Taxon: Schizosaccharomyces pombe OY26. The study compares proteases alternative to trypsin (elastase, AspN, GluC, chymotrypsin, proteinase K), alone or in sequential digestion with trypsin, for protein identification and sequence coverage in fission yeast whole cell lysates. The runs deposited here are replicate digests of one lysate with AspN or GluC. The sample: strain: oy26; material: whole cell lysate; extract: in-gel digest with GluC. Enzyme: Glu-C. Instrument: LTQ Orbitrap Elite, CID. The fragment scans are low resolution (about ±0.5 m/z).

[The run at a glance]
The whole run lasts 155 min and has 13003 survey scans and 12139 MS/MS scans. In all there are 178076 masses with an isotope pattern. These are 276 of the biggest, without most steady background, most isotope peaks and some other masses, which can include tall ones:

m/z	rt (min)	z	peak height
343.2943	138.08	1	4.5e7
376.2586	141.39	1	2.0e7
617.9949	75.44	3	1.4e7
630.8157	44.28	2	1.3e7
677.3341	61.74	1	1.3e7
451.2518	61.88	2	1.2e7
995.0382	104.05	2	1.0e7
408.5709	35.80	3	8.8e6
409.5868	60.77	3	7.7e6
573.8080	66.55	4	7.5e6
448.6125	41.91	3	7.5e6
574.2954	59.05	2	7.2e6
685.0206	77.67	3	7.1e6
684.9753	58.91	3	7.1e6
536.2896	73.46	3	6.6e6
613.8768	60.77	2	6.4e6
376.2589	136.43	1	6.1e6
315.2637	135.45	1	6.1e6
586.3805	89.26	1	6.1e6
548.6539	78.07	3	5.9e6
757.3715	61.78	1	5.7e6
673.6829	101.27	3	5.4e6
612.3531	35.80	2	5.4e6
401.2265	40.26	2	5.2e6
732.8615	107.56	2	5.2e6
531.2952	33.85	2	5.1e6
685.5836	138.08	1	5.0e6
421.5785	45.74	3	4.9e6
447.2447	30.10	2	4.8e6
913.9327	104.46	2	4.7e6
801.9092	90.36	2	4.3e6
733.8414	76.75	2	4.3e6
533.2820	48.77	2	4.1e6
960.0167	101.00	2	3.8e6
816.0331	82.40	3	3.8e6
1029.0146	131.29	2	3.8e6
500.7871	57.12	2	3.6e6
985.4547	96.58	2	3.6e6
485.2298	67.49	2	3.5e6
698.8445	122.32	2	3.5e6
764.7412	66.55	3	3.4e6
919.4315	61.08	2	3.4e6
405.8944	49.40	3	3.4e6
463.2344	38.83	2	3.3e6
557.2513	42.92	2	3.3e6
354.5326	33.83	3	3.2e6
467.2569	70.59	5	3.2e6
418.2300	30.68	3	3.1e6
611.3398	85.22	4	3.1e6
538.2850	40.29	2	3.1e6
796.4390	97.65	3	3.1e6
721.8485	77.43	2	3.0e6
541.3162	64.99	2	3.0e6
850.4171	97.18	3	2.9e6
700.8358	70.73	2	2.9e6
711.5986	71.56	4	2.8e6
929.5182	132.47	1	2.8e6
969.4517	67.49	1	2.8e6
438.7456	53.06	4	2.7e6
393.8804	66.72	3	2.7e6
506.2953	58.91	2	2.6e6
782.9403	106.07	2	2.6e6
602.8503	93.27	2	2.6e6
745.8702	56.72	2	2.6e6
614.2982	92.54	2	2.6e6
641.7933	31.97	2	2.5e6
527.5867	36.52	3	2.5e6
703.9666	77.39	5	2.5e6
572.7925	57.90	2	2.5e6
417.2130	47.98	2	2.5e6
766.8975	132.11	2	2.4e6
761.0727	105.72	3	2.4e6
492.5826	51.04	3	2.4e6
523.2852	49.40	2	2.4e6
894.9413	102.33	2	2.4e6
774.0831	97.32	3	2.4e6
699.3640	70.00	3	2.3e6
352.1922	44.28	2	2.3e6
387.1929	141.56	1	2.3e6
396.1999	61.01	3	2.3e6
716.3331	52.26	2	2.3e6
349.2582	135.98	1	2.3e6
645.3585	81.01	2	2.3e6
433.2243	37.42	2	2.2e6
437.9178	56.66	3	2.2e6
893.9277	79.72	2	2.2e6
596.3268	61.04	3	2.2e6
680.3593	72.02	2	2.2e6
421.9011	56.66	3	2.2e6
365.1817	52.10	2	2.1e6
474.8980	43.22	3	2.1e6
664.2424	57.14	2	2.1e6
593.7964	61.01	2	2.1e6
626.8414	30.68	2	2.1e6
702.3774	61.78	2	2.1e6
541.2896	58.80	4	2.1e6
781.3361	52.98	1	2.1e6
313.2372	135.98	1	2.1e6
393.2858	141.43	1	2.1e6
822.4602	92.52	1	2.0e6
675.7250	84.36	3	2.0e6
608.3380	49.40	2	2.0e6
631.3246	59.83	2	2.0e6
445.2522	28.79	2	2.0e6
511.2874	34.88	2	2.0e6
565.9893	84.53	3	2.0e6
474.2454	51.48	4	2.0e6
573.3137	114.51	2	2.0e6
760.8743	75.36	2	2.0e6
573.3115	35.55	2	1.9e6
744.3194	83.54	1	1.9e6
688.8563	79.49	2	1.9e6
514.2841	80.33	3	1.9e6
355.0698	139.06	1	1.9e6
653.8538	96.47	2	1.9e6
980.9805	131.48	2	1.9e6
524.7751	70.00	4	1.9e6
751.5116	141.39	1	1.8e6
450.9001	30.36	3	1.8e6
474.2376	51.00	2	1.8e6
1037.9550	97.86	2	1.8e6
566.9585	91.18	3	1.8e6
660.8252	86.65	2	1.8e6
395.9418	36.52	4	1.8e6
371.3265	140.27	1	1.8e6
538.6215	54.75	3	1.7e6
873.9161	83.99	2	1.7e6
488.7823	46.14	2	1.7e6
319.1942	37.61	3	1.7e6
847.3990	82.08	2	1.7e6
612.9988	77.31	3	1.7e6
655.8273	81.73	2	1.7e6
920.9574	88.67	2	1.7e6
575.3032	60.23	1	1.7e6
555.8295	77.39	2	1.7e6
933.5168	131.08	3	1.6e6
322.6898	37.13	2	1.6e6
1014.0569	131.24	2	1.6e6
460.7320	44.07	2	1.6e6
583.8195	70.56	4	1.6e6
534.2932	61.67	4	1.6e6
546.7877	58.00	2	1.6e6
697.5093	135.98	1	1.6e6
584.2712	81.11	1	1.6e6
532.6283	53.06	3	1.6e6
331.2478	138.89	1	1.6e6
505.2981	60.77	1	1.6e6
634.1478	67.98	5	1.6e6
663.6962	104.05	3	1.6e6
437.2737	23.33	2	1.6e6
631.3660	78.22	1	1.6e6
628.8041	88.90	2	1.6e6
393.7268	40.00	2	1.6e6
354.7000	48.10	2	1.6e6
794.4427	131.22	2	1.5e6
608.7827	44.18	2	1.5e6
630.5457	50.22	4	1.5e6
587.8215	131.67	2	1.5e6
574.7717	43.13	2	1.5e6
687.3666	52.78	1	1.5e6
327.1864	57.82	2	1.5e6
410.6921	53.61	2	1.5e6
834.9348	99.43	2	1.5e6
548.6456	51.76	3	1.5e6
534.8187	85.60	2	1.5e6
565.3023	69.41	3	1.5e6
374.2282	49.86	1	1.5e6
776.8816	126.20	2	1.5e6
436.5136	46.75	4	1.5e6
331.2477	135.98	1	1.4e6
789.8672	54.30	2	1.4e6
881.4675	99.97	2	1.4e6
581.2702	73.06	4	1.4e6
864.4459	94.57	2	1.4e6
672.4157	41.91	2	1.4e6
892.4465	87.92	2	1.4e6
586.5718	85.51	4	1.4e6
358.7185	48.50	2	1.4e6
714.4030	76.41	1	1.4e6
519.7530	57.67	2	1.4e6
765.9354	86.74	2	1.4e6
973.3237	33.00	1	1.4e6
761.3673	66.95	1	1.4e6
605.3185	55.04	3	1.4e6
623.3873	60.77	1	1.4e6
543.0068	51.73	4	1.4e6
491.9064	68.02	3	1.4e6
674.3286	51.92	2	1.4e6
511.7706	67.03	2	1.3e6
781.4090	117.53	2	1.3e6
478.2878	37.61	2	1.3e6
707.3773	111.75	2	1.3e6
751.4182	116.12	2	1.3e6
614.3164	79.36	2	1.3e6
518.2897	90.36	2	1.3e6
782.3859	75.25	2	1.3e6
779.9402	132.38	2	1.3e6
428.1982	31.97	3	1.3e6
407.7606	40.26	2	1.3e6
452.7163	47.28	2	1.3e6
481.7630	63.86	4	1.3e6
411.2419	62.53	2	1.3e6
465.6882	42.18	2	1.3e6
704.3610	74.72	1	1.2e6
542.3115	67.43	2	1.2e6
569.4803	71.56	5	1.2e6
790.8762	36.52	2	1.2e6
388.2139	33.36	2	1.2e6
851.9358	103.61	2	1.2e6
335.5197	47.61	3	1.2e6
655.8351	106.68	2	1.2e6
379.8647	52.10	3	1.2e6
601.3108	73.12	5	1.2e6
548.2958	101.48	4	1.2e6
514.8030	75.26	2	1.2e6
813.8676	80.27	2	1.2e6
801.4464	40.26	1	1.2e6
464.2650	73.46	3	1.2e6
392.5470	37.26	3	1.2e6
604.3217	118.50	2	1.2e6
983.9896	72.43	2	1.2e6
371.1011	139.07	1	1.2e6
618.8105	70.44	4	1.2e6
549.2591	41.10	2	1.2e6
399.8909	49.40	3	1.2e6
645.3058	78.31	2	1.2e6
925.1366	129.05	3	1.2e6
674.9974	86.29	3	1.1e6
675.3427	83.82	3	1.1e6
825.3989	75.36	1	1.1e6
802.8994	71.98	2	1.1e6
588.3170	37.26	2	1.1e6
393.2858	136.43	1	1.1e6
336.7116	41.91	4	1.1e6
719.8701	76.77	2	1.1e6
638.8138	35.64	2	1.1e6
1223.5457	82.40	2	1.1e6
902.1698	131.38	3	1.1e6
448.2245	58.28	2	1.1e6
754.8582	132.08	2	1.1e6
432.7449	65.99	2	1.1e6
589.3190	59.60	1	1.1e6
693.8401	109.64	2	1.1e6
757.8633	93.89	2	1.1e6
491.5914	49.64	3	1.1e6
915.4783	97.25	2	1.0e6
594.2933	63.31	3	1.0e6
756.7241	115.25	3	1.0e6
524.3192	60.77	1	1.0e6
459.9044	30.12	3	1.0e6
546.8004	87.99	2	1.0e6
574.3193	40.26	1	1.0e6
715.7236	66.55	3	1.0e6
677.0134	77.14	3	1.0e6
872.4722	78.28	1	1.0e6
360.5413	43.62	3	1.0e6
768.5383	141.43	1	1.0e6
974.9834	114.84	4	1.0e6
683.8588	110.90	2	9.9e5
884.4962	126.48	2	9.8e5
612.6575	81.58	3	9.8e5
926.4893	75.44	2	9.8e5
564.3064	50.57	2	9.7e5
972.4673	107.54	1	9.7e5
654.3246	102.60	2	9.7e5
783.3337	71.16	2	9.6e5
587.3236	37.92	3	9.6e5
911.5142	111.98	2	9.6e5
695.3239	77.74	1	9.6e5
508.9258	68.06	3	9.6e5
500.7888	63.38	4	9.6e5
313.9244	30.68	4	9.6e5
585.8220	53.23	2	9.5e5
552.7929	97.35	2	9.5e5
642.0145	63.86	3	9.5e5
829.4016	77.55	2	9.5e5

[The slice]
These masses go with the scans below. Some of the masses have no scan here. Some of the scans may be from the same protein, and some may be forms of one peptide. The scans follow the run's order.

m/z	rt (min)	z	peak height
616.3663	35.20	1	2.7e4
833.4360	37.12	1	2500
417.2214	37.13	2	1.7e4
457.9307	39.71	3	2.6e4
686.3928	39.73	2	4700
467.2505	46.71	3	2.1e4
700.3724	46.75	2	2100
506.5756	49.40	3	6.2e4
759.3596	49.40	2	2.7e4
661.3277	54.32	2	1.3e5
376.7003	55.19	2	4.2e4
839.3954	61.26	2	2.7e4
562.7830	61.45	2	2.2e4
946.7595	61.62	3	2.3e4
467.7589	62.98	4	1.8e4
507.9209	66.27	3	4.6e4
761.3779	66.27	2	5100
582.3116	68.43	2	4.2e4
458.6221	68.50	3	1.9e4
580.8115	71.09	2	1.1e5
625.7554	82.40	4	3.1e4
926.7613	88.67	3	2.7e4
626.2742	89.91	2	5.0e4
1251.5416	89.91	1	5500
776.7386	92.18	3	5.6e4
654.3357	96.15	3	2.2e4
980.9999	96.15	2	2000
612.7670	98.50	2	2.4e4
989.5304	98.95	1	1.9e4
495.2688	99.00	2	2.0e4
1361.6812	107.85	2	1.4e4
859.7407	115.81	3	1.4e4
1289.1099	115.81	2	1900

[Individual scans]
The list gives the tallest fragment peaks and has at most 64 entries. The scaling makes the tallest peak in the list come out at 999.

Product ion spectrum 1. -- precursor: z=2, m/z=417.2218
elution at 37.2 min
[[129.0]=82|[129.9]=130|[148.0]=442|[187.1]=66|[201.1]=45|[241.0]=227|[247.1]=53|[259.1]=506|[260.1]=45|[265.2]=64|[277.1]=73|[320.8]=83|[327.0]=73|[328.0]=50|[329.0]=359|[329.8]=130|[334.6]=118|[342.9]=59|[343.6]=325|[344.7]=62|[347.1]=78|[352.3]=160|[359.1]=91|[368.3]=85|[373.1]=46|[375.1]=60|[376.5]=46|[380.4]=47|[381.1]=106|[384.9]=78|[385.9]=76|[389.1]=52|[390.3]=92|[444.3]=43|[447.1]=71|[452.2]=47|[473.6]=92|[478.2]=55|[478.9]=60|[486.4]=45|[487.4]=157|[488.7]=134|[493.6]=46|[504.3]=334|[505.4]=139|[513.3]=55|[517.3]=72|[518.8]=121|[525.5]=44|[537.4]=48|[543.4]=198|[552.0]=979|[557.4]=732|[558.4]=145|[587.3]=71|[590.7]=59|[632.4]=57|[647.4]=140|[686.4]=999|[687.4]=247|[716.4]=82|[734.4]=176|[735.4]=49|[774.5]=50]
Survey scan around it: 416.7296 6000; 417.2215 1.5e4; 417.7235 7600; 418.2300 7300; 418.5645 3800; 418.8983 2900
Assigned peaks:
148.0 → y1+
277.1 → y2+
390.3 → y3+
647.4 → y5+
734.4 → y6+
187.1 → b2+
444.3 → b4+
557.4 → b5+
686.4 → b6+
716.4 → y6-H2O+
558.4 → b5+ iso1
687.4 → b6+ iso1
735.4 → y6+ iso1
Likeliest peptide: VSRTIEE
Probability: 0.95

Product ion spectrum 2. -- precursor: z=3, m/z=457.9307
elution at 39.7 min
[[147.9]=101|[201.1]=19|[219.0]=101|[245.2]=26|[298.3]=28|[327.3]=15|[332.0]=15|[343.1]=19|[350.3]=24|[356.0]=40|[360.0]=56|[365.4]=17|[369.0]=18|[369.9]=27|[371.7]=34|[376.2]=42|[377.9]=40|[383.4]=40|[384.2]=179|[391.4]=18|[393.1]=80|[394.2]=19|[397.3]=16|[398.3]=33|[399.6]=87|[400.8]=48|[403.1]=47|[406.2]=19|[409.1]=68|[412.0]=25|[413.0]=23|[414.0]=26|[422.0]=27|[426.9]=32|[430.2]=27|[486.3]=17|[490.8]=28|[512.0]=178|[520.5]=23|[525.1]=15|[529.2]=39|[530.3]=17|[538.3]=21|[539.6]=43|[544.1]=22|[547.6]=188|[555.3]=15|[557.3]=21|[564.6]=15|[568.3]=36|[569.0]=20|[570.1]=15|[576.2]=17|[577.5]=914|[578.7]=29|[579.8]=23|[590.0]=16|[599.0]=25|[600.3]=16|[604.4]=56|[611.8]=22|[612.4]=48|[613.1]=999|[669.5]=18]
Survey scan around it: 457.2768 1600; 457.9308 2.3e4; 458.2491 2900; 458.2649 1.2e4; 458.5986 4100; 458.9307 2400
Assigned peaks:
147.9 → y1+
219.0 → y2+
398.3 → b3+
512.0 → b9++
577.5 → b10++
613.1 → b5+ or b11++
Likeliest peptide: RLKQSKPALMAE
Probability: 0.85
Lower-ranked matches: RKEVRRSQLEA - 0.05
The evidence is split between these peptides.

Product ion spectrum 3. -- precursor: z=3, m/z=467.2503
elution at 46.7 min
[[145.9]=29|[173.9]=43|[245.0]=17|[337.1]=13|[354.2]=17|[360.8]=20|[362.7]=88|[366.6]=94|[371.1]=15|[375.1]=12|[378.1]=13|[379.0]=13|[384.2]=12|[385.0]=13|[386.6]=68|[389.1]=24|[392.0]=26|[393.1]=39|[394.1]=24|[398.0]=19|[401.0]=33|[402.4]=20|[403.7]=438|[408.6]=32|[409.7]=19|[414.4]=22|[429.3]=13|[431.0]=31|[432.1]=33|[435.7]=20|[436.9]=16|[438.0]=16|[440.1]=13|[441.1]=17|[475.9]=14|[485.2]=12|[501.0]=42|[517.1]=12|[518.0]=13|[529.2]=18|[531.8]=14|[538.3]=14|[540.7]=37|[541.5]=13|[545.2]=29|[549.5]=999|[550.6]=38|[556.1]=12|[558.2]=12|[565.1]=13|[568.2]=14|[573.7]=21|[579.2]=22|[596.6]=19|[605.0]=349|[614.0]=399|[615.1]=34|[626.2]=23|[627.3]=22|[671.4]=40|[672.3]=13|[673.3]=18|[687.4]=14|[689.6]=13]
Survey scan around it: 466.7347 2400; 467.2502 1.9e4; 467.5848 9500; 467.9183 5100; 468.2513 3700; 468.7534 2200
Assigned peaks:
432.1 → y3+
545.2 → y4+
501.0 → y8++
549.5 → y9++
366.6 → y9+++
614.0 → y10++
173.9 → b1+
605.0 → y10-H2O++
145.9 → a1+
Likeliest peptide: (ac)-MEPAQKKLRQE
Probability: 0.99

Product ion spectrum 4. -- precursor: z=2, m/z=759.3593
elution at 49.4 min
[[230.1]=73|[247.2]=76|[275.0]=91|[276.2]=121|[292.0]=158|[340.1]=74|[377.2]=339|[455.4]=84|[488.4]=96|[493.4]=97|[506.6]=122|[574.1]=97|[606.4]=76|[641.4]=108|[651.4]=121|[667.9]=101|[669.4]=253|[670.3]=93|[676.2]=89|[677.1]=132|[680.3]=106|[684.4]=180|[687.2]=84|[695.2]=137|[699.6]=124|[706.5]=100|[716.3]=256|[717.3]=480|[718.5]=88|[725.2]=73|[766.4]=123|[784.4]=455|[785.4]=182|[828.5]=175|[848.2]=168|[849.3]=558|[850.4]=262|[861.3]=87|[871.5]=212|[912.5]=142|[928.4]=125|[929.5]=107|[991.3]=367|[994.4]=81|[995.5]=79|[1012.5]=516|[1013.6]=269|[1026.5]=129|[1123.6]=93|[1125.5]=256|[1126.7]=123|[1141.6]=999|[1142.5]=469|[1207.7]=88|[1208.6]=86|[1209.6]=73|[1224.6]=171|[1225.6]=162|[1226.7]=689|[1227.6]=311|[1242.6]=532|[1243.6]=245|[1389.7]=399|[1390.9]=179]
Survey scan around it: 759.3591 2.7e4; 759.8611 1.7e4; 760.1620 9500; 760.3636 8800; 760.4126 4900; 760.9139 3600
Assigned peaks:
276.2 → y2+
377.2 → y3+
606.4 → y5+
849.3 → y7+
1012.5 → y8+
1125.5 → y9+
1226.7 → y10+
1389.7 → y11+
669.4 → b5+
784.4 → b6+
912.5 → b7+
1026.5 → b8+
1141.6 → b9+
1242.6 → b10+
716.3 → y6-H2O+
717.3 → y6-NH3+
994.4 → y8-H2O+
488.4 → b4-H2O+
651.4 → b5-H2O+
766.4 → b6-H2O+
1123.6 → b9-H2O+
1224.6 → b10-H2O+
641.4 → a5+
670.3 → b5+ iso1
785.4 → b6+ iso1
850.4 → y7+ iso1
1013.6 → y8+ iso1
1142.5 → b9+ iso1
1227.6 → y10+ iso1
1243.6 → b10+ iso1
1390.9 → y11+ iso1
Likeliest peptide: KYTLYDQNDTKE
Probability: 0.99

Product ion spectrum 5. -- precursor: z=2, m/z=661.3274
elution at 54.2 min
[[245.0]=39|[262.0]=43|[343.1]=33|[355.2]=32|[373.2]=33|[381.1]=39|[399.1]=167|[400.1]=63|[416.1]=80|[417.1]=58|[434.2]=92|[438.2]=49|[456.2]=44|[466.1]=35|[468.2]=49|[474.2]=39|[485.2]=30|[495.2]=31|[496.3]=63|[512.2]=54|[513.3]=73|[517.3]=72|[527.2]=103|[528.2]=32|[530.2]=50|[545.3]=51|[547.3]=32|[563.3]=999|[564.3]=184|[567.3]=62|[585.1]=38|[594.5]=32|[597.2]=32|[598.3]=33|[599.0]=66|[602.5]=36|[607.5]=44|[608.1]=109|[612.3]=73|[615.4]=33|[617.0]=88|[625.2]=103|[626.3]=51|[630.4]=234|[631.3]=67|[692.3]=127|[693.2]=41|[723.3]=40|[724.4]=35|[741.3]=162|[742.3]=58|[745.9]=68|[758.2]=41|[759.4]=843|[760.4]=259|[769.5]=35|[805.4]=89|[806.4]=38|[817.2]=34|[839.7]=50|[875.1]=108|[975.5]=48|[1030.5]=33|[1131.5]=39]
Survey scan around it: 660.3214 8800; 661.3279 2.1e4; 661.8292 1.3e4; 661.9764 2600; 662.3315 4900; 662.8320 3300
Assigned peaks:
466.1 → y5+
563.3 → y6+
692.3 → y7+
805.4 → y8+
517.3 → b5+
630.4 → b6+
759.4 → b7+
1030.5 → b10+
617.0 → b12++
545.3 → y6-H2O+
612.3 → b6-H2O+
741.3 → b7-H2O+
564.3 → y6+ iso1
631.3 → b6+ iso1
693.2 → y7+ iso1
760.4 → b7+ iso1
806.4 → y8+ iso1
Likeliest peptide: SKDSVLEPSSTTA
Probability: 0.99

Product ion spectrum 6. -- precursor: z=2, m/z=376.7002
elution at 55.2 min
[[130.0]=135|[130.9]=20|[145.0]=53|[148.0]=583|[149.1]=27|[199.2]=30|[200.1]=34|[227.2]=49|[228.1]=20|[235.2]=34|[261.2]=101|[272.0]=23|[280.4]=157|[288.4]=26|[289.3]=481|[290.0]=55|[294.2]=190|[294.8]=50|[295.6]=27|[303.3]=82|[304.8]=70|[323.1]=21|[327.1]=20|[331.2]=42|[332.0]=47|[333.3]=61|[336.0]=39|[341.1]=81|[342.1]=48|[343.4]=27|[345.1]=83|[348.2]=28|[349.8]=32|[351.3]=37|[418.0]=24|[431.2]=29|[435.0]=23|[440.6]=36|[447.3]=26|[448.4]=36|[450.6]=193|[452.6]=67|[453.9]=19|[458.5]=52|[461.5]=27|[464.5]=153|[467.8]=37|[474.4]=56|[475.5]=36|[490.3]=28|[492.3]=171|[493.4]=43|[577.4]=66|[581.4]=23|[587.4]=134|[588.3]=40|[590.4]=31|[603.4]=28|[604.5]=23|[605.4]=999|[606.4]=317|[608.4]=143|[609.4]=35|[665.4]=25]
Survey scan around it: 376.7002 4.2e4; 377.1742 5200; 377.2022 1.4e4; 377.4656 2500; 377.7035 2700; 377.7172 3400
Assigned peaks:
148.0 → y1+
261.2 → y2+
608.4 → y5+
665.4 → y6+
145.0 → b2+
492.3 → b5+
605.4 → b6+
303.3 → b6++
590.4 → y5-H2O+
474.4 → b5-H2O+
587.4 → b6-H2O+
588.3 → b6-H2O+ iso1
606.4 → b6+ iso1
609.4 → y5+ iso1
Likeliest peptide: SGPHLLE
Probability: 0.70

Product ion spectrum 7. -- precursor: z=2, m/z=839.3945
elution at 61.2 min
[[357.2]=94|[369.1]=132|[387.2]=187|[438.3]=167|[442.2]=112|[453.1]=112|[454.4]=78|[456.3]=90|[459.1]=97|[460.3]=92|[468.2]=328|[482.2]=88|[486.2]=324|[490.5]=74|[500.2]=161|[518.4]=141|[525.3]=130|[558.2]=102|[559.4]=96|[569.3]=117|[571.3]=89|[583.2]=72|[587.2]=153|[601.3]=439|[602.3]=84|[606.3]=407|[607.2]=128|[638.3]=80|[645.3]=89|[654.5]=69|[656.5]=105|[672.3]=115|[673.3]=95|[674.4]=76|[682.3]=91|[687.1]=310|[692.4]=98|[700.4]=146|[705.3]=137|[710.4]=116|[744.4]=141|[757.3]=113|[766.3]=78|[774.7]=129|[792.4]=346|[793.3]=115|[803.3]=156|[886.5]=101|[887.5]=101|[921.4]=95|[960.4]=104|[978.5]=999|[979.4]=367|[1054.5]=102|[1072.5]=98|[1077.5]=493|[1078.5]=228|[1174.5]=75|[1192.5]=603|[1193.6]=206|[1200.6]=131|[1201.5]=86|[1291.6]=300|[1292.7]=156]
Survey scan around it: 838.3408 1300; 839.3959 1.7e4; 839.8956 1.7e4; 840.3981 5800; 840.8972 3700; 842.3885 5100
Assigned peaks:
606.3 → y6+
705.3 → y7+
792.4 → y8+
921.4 → y9+
978.5 → y10+
1077.5 → y11+
1192.5 → y12+
1291.6 → y13+
710.4 → y14++
387.2 → b3+
486.2 → b4+
601.3 → b5+
700.4 → b6+
757.3 → b7+
886.5 → b8+
1072.5 → b10+
1200.6 → b11+
687.1 → b13++
960.4 → y10-H2O+
1174.5 → y12-H2O+
369.1 → b3-H2O+
468.2 → b4-H2O+
583.2 → b5-H2O+
682.3 → b6-H2O+
1054.5 → b10-H2O+
672.3 → a6+
602.3 → b5+ iso1
607.2 → y6+ iso1
793.3 → y8+ iso1
979.4 → y10+ iso1
1078.5 → y11+ iso1
1193.6 → y12+ iso1
1201.5 → b11+ iso1
1292.7 → y13+ iso1
Likeliest peptide: (ac)-SEKVDVGESVKGDASE
Probability: 0.99

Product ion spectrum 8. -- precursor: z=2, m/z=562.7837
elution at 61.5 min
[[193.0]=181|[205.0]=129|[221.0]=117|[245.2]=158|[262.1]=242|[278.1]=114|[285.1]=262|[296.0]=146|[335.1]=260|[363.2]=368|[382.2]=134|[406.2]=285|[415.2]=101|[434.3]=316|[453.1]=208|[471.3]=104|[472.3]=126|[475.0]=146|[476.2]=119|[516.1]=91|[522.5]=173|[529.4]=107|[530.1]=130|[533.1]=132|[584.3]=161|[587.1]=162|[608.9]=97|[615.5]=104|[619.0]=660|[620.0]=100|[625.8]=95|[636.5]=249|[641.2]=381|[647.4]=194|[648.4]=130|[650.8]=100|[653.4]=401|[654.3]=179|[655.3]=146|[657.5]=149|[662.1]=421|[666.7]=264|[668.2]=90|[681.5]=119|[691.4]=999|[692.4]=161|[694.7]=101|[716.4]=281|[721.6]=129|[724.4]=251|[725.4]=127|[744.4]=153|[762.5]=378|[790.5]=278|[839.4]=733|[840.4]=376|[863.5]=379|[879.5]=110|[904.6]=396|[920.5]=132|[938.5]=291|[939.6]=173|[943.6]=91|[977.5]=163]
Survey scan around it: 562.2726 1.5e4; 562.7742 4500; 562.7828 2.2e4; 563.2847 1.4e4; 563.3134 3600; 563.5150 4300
Assigned peaks:
262.1 → y3+
363.2 → y4+
691.4 → y7+
790.5 → y8+
904.6 → y9+
221.0 → b2+
335.1 → b3+
434.3 → b4+
762.5 → b7+
863.5 → b8+
920.5 → b9+
977.5 → b10+
744.4 → b7-H2O+
406.2 → a4+
692.4 → y7+ iso1
Likeliest peptide: GYNVKSITGGE
Probability: 0.99

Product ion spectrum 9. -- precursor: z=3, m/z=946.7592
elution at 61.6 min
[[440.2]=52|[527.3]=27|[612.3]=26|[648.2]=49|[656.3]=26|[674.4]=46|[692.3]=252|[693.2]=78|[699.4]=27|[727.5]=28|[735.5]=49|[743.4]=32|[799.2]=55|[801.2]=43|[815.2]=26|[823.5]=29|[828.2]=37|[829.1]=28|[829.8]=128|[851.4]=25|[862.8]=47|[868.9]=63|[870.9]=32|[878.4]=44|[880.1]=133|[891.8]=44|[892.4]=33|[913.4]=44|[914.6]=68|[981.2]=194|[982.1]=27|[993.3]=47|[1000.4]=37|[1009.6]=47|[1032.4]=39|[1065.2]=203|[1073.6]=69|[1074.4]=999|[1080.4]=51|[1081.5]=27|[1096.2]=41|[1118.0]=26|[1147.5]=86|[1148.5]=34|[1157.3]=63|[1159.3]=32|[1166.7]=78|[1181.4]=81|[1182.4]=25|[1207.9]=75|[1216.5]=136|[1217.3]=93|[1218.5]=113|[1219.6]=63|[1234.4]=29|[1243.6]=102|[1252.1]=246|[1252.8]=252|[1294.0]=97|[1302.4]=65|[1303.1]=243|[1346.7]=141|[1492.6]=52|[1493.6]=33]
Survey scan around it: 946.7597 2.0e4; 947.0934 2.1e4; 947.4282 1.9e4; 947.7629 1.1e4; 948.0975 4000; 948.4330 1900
Assigned peaks:
692.3 → y7+
878.4 → y9+
1080.4 → y11+
1181.4 → y12+
1492.6 → y15+
1096.2 → y22++
648.2 → b6+
1032.4 → b10+
1147.5 → b11+
1218.5 → b12+
829.8 → b16++
880.1 → b17++
981.2 → b19++
1009.6 → b20++
1074.4 → b21++
1216.5 → b24++
1252.1 → b25++
1303.1 → b26++
913.4 → b9-H2O+
1065.2 → b21-H2O++
1294.0 → b26-H2O++ or b26-NH3++
693.2 → y7+ iso1
1081.5 → y11+ iso1
1148.5 → b11+ iso1
1182.4 → y12+ iso1
1219.6 → b12+ iso1
1493.6 → y15+ iso1
Likeliest peptide: TSKTDDSPVTDAKPDVTSN(deam)GEPSTATSE
Probability: 0.98

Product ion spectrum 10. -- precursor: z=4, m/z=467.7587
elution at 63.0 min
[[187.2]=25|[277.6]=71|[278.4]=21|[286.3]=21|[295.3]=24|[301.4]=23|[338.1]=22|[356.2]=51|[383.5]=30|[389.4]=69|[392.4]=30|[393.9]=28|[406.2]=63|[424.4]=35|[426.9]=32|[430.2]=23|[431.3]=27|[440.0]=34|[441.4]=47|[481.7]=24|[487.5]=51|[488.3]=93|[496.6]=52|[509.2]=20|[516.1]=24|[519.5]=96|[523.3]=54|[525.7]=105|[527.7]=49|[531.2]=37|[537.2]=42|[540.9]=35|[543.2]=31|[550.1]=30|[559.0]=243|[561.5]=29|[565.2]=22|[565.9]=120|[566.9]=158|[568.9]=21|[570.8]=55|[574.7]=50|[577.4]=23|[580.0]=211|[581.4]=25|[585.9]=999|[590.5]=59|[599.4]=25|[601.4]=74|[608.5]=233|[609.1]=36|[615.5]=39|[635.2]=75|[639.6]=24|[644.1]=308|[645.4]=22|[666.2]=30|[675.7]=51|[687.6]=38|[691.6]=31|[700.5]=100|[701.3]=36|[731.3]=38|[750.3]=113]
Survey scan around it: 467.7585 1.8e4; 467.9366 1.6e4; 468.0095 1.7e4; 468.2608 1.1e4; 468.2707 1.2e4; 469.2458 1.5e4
Assigned peaks:
565.9 → y9++
644.1 → y11++
700.5 → y12++
750.3 → y13++
566.9 → y15+++
585.9 → y16+++
525.7 → b15+++
519.5 → y4+ or b15-H2O+++
Likeliest peptide: LGAKVIGVNNRNLHSFE
Probability: 0.99

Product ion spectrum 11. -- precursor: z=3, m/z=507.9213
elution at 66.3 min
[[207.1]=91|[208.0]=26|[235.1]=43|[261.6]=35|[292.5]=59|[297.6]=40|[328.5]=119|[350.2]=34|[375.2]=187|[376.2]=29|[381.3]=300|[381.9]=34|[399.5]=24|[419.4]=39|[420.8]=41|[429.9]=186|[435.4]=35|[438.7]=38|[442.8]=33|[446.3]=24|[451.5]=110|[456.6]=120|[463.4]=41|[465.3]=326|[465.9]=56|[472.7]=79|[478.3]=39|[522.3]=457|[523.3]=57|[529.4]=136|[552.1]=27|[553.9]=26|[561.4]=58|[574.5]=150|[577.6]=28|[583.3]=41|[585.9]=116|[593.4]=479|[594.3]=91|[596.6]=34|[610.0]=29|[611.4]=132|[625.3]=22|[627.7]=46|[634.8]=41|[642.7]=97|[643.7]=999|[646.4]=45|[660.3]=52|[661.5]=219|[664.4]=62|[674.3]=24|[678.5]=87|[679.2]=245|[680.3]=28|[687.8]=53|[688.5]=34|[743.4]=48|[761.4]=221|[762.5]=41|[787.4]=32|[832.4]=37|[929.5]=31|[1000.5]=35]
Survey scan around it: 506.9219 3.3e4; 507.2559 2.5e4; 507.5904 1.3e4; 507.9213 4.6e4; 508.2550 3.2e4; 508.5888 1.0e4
Assigned peaks:
375.2 → y3+
522.3 → y4+
593.4 → y5+
664.4 → y6+
438.7 → y8++
661.5 → y12++
929.5 → b9+
465.3 → b9++
1000.5 → b10+
574.5 → b11++
610.0 → b12++
679.2 → b13-H2O++
381.3 → y7++ or b7++
429.9 → b8++ or y8-H2O++
761.4 → y7+ or b7+
376.2 → y3+ iso1
523.3 → y4+ iso1
594.3 → y5+ iso1
Likeliest peptide: SLMRASDPAAFARE
Probability: 0.99

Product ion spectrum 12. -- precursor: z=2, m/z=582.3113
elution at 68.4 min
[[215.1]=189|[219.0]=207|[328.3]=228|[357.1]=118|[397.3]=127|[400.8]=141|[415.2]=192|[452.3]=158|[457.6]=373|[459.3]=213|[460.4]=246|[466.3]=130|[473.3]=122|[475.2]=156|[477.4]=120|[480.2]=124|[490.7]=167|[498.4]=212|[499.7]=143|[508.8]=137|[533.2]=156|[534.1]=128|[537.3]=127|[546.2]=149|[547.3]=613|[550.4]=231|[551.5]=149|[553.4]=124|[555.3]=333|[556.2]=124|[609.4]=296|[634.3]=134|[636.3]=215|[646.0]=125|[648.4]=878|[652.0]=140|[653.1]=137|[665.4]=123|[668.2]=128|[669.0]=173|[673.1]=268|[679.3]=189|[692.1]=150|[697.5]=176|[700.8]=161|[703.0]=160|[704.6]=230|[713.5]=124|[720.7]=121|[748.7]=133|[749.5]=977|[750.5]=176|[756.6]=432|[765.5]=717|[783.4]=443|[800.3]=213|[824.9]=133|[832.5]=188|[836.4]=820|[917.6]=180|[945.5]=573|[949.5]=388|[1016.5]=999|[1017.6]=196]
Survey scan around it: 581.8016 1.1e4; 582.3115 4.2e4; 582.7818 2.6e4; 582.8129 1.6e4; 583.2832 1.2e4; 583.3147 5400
Assigned peaks:
219.0 → y2+
547.3 → y5+
648.4 → y6+
749.5 → y7+
836.4 → y8+
949.5 → y9+
475.2 → y9++
215.1 → b2+
328.3 → b3+
415.2 → b4+
832.5 → b8+
945.5 → b9+
1016.5 → b10+
397.3 → b4-H2O+
750.5 → y7+ iso1
1017.6 → b10+ iso1
Likeliest peptide: VDLSTTSKLAE
Probability: 0.99

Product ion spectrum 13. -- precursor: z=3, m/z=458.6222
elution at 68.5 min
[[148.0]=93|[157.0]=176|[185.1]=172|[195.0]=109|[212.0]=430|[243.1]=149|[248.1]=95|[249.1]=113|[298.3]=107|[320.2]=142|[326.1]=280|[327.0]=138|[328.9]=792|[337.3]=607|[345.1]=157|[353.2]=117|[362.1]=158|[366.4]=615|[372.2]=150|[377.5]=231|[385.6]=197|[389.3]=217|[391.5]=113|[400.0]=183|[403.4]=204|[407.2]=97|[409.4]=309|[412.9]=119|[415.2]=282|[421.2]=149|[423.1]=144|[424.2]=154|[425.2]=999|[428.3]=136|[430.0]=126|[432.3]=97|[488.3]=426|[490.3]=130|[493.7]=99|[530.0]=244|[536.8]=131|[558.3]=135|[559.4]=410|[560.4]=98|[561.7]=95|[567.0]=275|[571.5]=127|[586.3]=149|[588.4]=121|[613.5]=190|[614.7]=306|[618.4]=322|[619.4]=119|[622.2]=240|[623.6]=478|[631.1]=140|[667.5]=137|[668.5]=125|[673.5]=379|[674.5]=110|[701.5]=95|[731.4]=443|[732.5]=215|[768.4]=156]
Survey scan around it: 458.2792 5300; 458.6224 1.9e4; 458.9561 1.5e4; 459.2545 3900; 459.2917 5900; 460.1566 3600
Assigned peaks:
389.3 → y3+
488.3 → y4+
559.4 → y5+
673.5 → y6+
337.3 → y6++
567.0 → y10++
623.6 → y11++
588.4 → b5+
701.5 → b6+
622.2 → b11++
560.4 → y5+ iso1
674.5 → y6+ iso1
Likeliest peptide: KIKAFINAVKEL
Probability: 0.99

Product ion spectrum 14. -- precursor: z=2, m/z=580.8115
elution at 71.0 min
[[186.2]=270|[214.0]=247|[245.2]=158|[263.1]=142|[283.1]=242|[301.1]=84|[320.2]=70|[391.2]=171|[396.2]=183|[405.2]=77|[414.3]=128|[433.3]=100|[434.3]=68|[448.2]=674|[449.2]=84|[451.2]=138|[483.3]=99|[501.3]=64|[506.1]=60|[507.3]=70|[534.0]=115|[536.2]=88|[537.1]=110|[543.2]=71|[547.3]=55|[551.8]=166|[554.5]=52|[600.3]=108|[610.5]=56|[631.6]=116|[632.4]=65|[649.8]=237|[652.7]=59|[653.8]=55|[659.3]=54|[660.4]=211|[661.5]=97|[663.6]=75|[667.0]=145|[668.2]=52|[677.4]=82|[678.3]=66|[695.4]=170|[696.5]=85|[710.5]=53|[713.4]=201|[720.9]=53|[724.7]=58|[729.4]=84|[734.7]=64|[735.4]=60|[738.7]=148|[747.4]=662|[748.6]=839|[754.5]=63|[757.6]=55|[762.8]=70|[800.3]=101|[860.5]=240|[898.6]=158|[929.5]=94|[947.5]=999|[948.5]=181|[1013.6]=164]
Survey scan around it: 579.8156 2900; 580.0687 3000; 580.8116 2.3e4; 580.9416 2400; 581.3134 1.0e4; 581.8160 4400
Assigned peaks:
263.1 → y2+
391.2 → y3+
448.2 → y4+
660.4 → y6+
747.4 → y7+
860.5 → y8+
947.5 → y9+
214.0 → b2+
301.1 → b3+
414.3 → b4+
501.3 → b5+
600.3 → b6+
713.4 → b7+
898.6 → b9+
1013.6 → b10+
507.3 → b10++
245.2 → y2-H2O+
543.2 → y5-H2O+
729.4 → y7-H2O+
929.5 → y9-H2O+
283.1 → b3-H2O+
396.2 → b4-H2O+
483.3 → b5-H2O+
695.4 → b7-H2O+
186.2 → a2+
449.2 → y4+ iso1
661.5 → y6+ iso1
696.5 → b7-H2O+ iso1
948.5 → y9+ iso1
Likeliest peptide: NVSISVIGKDE
Probability: 0.99

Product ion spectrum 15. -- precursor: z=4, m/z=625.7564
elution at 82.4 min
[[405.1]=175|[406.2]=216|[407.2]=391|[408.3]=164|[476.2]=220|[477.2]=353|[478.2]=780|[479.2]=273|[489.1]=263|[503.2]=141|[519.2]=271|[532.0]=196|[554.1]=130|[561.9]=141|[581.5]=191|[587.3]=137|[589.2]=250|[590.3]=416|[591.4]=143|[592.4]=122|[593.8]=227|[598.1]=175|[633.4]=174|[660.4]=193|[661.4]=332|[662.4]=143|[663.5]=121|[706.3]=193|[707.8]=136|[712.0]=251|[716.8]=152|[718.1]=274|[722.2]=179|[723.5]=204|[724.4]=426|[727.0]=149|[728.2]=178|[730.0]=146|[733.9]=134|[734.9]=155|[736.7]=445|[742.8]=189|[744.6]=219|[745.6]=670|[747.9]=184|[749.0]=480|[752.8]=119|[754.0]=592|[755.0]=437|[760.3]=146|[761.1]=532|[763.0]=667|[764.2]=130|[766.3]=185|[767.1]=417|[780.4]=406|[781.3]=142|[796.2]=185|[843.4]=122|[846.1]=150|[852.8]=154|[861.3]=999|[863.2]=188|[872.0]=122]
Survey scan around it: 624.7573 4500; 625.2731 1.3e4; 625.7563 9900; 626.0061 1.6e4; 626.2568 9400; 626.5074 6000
Assigned peaks: none made
Likeliest peptide: none found

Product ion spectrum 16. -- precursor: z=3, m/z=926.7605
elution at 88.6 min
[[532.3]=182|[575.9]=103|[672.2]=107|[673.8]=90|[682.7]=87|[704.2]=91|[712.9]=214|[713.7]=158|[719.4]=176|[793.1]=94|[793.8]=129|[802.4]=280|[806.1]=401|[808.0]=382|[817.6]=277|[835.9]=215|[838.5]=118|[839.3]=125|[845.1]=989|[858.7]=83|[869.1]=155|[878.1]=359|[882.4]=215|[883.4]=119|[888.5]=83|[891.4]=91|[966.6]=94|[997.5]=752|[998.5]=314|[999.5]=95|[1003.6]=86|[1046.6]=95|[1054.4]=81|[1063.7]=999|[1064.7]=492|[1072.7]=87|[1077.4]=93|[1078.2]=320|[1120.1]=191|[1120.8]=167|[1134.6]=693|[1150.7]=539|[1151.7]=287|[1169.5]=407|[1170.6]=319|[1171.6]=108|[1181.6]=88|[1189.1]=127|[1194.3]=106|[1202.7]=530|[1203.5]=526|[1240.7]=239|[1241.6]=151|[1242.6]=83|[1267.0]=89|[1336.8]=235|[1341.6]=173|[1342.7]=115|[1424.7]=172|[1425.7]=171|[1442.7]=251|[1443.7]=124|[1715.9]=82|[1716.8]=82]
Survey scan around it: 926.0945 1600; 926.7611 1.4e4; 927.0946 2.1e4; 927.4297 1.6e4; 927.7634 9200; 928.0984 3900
Assigned peaks:
838.5 → y7+
966.6 → y8+
1063.7 → y9+
1150.7 → y10+
1336.8 → y11+
891.4 → y16++
719.4 → b5+
882.4 → b6+
997.5 → b7+
1054.4 → b8+
1169.5 → b9+
1240.7 → b10+
1341.6 → b11+
1442.7 → b12+
858.7 → b14++
1077.4 → b18++
1202.7 → b20++
802.4 → b20+++
1267.0 → b21++
845.1 → b21+++
878.1 → b22+++
1046.6 → y9-NH3+
1424.7 → b12-H2O+
575.9 → y10++ or y15+++
883.4 → b6+ iso1
998.5 → b7+ iso1
1064.7 → y9+ iso1
1170.6 → b9+ iso1
1241.6 → b10+ iso1
1342.7 → b11+ iso1
1425.7 → b12-H2O+ iso1
1443.7 → b12+ iso1
Likeliest peptide: (ac)-MFRNQYDGDATTWSPQGRLHQVE
Probability: 0.99

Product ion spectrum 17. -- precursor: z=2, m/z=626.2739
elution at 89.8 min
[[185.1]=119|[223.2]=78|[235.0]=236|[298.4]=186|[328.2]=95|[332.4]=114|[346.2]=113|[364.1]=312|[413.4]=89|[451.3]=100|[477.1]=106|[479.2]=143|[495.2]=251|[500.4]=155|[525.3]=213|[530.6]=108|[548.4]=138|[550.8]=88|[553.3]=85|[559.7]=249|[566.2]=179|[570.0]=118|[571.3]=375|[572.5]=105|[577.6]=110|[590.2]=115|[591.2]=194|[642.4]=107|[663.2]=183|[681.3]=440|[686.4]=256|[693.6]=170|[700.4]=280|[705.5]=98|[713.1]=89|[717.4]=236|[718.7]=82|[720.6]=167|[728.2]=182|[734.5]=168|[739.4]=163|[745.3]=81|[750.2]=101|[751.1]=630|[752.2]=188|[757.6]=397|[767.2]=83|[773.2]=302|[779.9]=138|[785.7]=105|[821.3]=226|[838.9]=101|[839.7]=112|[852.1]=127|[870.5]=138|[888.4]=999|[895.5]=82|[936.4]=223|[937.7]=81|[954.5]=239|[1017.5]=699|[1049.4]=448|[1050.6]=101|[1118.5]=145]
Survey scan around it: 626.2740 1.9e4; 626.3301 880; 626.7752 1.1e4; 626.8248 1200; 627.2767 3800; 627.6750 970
Assigned peaks:
235.0 → y2+
364.1 → y3+
495.2 → y4+
566.2 → y5+
681.3 → y6+
954.5 → y9+
185.1 → b2+
413.4 → b4+
500.4 → b5+
571.3 → b6+
686.4 → b7+
888.4 → b9+
1017.5 → b10+
1118.5 → b11+
663.2 → y6-H2O+
821.3 → y8-H2O+
936.4 → y9-H2O+
553.3 → b6-H2O+
739.4 → b8-H2O+
870.5 → b9-H2O+
572.5 → b6+ iso1
Likeliest peptide: AILDSADAMETD
Probability: 0.99

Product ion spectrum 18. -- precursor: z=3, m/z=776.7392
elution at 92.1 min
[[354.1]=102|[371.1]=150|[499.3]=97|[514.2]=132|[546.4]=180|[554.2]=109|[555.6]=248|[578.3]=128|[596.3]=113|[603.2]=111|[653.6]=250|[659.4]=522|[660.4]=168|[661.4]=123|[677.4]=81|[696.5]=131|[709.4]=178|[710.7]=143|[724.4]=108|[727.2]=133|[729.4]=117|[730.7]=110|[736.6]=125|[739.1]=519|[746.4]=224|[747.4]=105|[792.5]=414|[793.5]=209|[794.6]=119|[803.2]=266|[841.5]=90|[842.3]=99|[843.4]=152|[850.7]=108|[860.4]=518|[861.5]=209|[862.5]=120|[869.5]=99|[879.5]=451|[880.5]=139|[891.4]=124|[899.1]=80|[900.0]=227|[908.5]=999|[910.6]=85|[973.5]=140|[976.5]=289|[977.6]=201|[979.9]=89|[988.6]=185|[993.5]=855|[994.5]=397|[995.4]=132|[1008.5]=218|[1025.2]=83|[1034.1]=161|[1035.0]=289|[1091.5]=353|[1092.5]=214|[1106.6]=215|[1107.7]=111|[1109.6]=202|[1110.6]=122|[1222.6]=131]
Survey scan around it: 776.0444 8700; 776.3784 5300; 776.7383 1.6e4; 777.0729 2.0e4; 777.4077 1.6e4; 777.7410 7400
Assigned peaks: none made
Likeliest peptide: none found

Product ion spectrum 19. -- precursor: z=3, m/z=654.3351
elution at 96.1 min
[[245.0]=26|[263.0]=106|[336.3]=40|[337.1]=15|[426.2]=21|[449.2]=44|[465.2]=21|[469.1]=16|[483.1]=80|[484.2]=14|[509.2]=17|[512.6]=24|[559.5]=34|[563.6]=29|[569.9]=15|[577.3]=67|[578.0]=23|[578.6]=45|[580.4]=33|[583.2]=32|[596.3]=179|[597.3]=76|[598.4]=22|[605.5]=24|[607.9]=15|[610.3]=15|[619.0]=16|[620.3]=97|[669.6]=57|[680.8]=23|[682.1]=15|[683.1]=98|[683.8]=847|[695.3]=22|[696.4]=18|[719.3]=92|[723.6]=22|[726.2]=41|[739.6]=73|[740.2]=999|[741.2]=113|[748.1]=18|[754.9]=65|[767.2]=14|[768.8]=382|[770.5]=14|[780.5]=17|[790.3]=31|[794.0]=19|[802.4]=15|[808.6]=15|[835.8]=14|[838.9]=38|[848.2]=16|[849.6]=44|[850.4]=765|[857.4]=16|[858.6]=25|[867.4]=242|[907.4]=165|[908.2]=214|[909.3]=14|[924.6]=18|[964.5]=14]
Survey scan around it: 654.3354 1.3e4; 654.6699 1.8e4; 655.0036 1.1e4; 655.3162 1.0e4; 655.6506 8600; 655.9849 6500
Assigned peaks:
263.0 → y2+
426.2 → y3+
483.1 → y4+
596.3 → y5+
695.3 → y6+
850.4 → b7+
577.3 → b10++
683.8 → b12++
740.2 → b13++
768.8 → b14++
907.4 → b16++
245.0 → y2-H2O+
465.2 → y4-H2O+
790.3 → y7-H2O+
484.2 → y4+ iso1
597.3 → y5+ iso1
Likeliest peptide: YGRRPYGVGFLVIGYDE
Probability: 0.99

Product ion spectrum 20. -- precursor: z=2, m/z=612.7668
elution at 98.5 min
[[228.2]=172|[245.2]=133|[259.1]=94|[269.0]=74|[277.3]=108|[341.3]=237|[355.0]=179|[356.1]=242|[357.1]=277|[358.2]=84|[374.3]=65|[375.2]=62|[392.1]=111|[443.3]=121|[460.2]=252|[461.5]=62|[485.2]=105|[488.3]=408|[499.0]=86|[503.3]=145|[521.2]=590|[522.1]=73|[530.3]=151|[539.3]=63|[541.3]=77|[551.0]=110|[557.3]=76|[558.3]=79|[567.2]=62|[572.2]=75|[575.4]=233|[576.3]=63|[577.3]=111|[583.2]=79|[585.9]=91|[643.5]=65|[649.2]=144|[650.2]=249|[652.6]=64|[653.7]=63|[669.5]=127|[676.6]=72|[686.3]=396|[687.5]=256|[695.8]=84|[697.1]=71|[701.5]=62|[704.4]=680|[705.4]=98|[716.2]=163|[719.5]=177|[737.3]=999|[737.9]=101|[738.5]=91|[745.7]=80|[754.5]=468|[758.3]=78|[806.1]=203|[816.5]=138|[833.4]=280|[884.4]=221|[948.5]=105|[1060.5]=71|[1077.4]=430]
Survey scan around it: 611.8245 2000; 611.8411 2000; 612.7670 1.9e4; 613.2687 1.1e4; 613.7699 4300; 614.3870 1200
Assigned peaks:
277.3 → y2+
392.1 → y3+
521.2 → y4+
650.2 → y5+
737.3 → y6+
884.4 → y7+
228.2 → b2+
341.3 → b3+
488.3 → b4+
575.4 → b5+
704.4 → b6+
833.4 → b7+
948.5 → b8+
1077.4 → b9+
259.1 → y2-H2O+
374.3 → y3-H2O+
557.3 → b5-H2O+
558.3 → b5-NH3+
686.3 → b6-H2O+
1060.5 → b9-NH3+
460.2 → a4+
522.1 → y4+ iso1
576.3 → b5+ iso1
705.4 → b6+ iso1
Likeliest peptide: LNLFSEEDEE
Probability: 0.99

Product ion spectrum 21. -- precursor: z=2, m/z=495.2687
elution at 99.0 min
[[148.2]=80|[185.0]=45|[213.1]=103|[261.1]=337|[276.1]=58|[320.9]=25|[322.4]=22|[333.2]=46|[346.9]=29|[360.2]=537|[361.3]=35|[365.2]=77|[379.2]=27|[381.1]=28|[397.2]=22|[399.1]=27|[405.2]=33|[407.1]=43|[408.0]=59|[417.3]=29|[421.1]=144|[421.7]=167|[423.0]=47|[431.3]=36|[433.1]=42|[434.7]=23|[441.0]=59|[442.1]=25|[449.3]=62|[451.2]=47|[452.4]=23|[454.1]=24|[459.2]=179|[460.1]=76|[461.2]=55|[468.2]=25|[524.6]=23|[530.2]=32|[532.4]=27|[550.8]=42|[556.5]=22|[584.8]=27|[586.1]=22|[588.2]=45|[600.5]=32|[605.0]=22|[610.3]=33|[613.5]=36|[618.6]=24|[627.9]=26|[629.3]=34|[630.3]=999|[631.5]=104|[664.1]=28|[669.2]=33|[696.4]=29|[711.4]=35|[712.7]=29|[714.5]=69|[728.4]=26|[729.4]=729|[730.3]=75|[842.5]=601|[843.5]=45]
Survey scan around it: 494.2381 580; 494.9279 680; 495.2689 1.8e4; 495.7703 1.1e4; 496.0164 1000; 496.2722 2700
Assigned peaks:
148.2 → y1+
261.1 → y2+
360.2 → y3+
530.2 → y5+
714.5 → y7+
842.5 → y8+
276.1 → b2+
630.3 → b6+
729.4 → b7+
696.4 → y7-H2O+
711.4 → b7-H2O+
361.3 → y3+ iso1
631.5 → b6+ iso1
730.3 → b7+ iso1
843.5 → y8+ iso1
Likeliest peptide: FQPSGLVLE
Probability: 0.98

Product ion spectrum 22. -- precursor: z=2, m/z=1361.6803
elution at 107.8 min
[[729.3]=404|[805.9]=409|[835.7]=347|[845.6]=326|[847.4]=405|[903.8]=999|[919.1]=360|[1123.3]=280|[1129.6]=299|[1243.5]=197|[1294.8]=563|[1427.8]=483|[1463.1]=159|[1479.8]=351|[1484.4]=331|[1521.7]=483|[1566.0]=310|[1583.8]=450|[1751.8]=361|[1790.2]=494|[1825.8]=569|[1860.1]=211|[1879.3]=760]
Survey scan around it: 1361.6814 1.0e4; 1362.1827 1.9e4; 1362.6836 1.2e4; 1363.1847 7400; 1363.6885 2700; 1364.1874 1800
Assigned peaks: none made
Likeliest peptide: no confident match

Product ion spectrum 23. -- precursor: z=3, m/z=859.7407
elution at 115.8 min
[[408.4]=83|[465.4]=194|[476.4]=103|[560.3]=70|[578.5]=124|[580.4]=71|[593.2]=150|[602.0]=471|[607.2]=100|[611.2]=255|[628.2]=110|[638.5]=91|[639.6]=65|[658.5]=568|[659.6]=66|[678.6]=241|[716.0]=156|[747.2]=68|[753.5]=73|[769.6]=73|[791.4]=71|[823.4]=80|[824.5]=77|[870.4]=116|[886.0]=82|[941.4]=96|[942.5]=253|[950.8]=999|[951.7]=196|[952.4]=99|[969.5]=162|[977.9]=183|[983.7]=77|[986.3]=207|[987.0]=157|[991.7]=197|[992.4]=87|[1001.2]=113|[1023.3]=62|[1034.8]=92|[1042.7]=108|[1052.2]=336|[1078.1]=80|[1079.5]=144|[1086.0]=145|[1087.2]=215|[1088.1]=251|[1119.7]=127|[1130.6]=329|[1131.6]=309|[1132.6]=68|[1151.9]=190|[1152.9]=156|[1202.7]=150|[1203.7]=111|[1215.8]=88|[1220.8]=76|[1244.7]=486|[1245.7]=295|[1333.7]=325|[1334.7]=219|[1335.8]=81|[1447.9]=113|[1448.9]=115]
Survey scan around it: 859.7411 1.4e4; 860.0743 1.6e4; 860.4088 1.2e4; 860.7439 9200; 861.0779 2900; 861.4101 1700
Assigned peaks:
476.4 → y4+
607.2 → y5+
678.6 → y6+
791.4 → y7+
1130.6 → y10+
1244.7 → y11+
1086.0 → y20++
408.4 → b3+
465.4 → b4+
578.5 → b5+
1119.7 → b10+
1220.8 → b11+
611.2 → b11++
1333.7 → b12+
1447.9 → b13+
950.8 → b17++
986.3 → b18++
1087.2 → b20++
1151.9 → b21++
1202.7 → b11-H2O+
602.0 → b11-H2O++
658.5 → b12-H2O++
1042.7 → b19-H2O++
1078.1 → b20-H2O++
991.7 → b9+ or y18-H2O++
1215.8 → b22++ or y22-H2O++
1203.7 → b11-H2O+ iso1
1245.7 → y11+ iso1
1334.7 → b12+ iso1
1448.9 → b13+ iso1
Likeliest peptide: (ac)-SMFGIGKNNQTINPQNIAMAEQE
Probability: 0.99

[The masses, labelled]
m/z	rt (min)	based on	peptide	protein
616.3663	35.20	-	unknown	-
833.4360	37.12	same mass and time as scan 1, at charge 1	VSRTIEE	tpr1
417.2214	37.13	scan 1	VSRTIEE	tpr1
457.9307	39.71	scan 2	RLKQSKPALMAE	trp1
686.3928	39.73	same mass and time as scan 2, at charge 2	RLKQSKPALMAE	trp1
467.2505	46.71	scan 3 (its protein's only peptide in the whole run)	(ac)-MEPAQKKLRQE	prp43 (rests on one peptide)
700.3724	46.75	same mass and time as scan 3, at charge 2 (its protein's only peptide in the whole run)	(ac)-MEPAQKKLRQE	prp43 (rests on one peptide)
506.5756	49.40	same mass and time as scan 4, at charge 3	KYTLYDQNDTKE	SPAC6G10.04c
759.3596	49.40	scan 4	KYTLYDQNDTKE	SPAC6G10.04c
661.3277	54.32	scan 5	SKDSVLEPSSTTA	pim1
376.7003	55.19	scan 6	SGPHLLE (uncertain)	SPAC6G10.04c, if the peptide is right
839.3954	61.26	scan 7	(ac)-SEKVDVGESVKGDASE	trp1
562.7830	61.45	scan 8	GYNVKSITGGE	pim1
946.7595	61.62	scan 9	TSKTDDSPVTDAKPDVTSN(deam)GEPSTATSE	pim1
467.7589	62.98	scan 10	LGAKVIGVNNRNLHSFE	trp1
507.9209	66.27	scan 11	SLMRASDPAAFARE	trp1
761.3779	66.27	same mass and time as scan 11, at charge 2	SLMRASDPAAFARE	trp1
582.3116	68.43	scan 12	VDLSTTSKLAE	trp1
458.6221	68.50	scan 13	KIKAFINAVKEL	trp1
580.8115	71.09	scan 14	NVSISVIGKDE	SPAC6G10.04c
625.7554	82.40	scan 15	unknown	-
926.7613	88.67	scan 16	(ac)-MFRNQYDGDATTWSPQGRLHQVE	SPAC6G10.04c
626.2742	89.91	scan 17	AILDSADAMETD	SPAC6G10.04c
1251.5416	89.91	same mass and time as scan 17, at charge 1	AILDSADAMETD	SPAC6G10.04c
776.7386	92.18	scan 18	unknown	-
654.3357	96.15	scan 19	YGRRPYGVGFLVIGYDE	SPAC6G10.04c
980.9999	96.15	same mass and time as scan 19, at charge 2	YGRRPYGVGFLVIGYDE	SPAC6G10.04c
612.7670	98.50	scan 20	LNLFSEEDEE	tpr1
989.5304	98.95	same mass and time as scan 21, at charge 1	FQPSGLVLE	SPAC6G10.04c
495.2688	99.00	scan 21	FQPSGLVLE	SPAC6G10.04c
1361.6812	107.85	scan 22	unknown	-
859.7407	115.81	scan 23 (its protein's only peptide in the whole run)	(ac)-SMFGIGKNNQTINPQNIAMAEQE	tim10 (rests on one peptide)
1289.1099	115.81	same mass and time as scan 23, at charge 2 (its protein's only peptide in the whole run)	(ac)-SMFGIGKNNQTINPQNIAMAEQE	tim10 (rests on one peptide)

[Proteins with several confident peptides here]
- Scans 1 and 20: 2 peptides of Tetratricopeptide repeat protein 1 (tpr1, O42668). These scans cover residues 1008-1014 and 1030-1039 of its 1039 residues.
- Scans 2, 7, 10, 11, 12 and 13: 6 peptides of Multifunctional tryptophan biosynthesis protein (trp1, Q92370). These scans cover residues 2-17, 301-312, 441-468, 504-517 and 748-759 of its 759 residues.
- Scans 4, 14, 16, 17, 19 and 21: 6 peptides of Probable proteasome subunit alpha type-6 (SPAC6G10.04c, O14250). These scans cover residues 1-23, 123-139, 147-155, 209-231 and 261-272 of its 272 residues. Scan 6 may belong here too.
- Scans 5, 8 and 9: 3 peptides of Protein pim1 (pim1, P28745). These scans cover residues 335-345 and 499-539 of its 539 residues.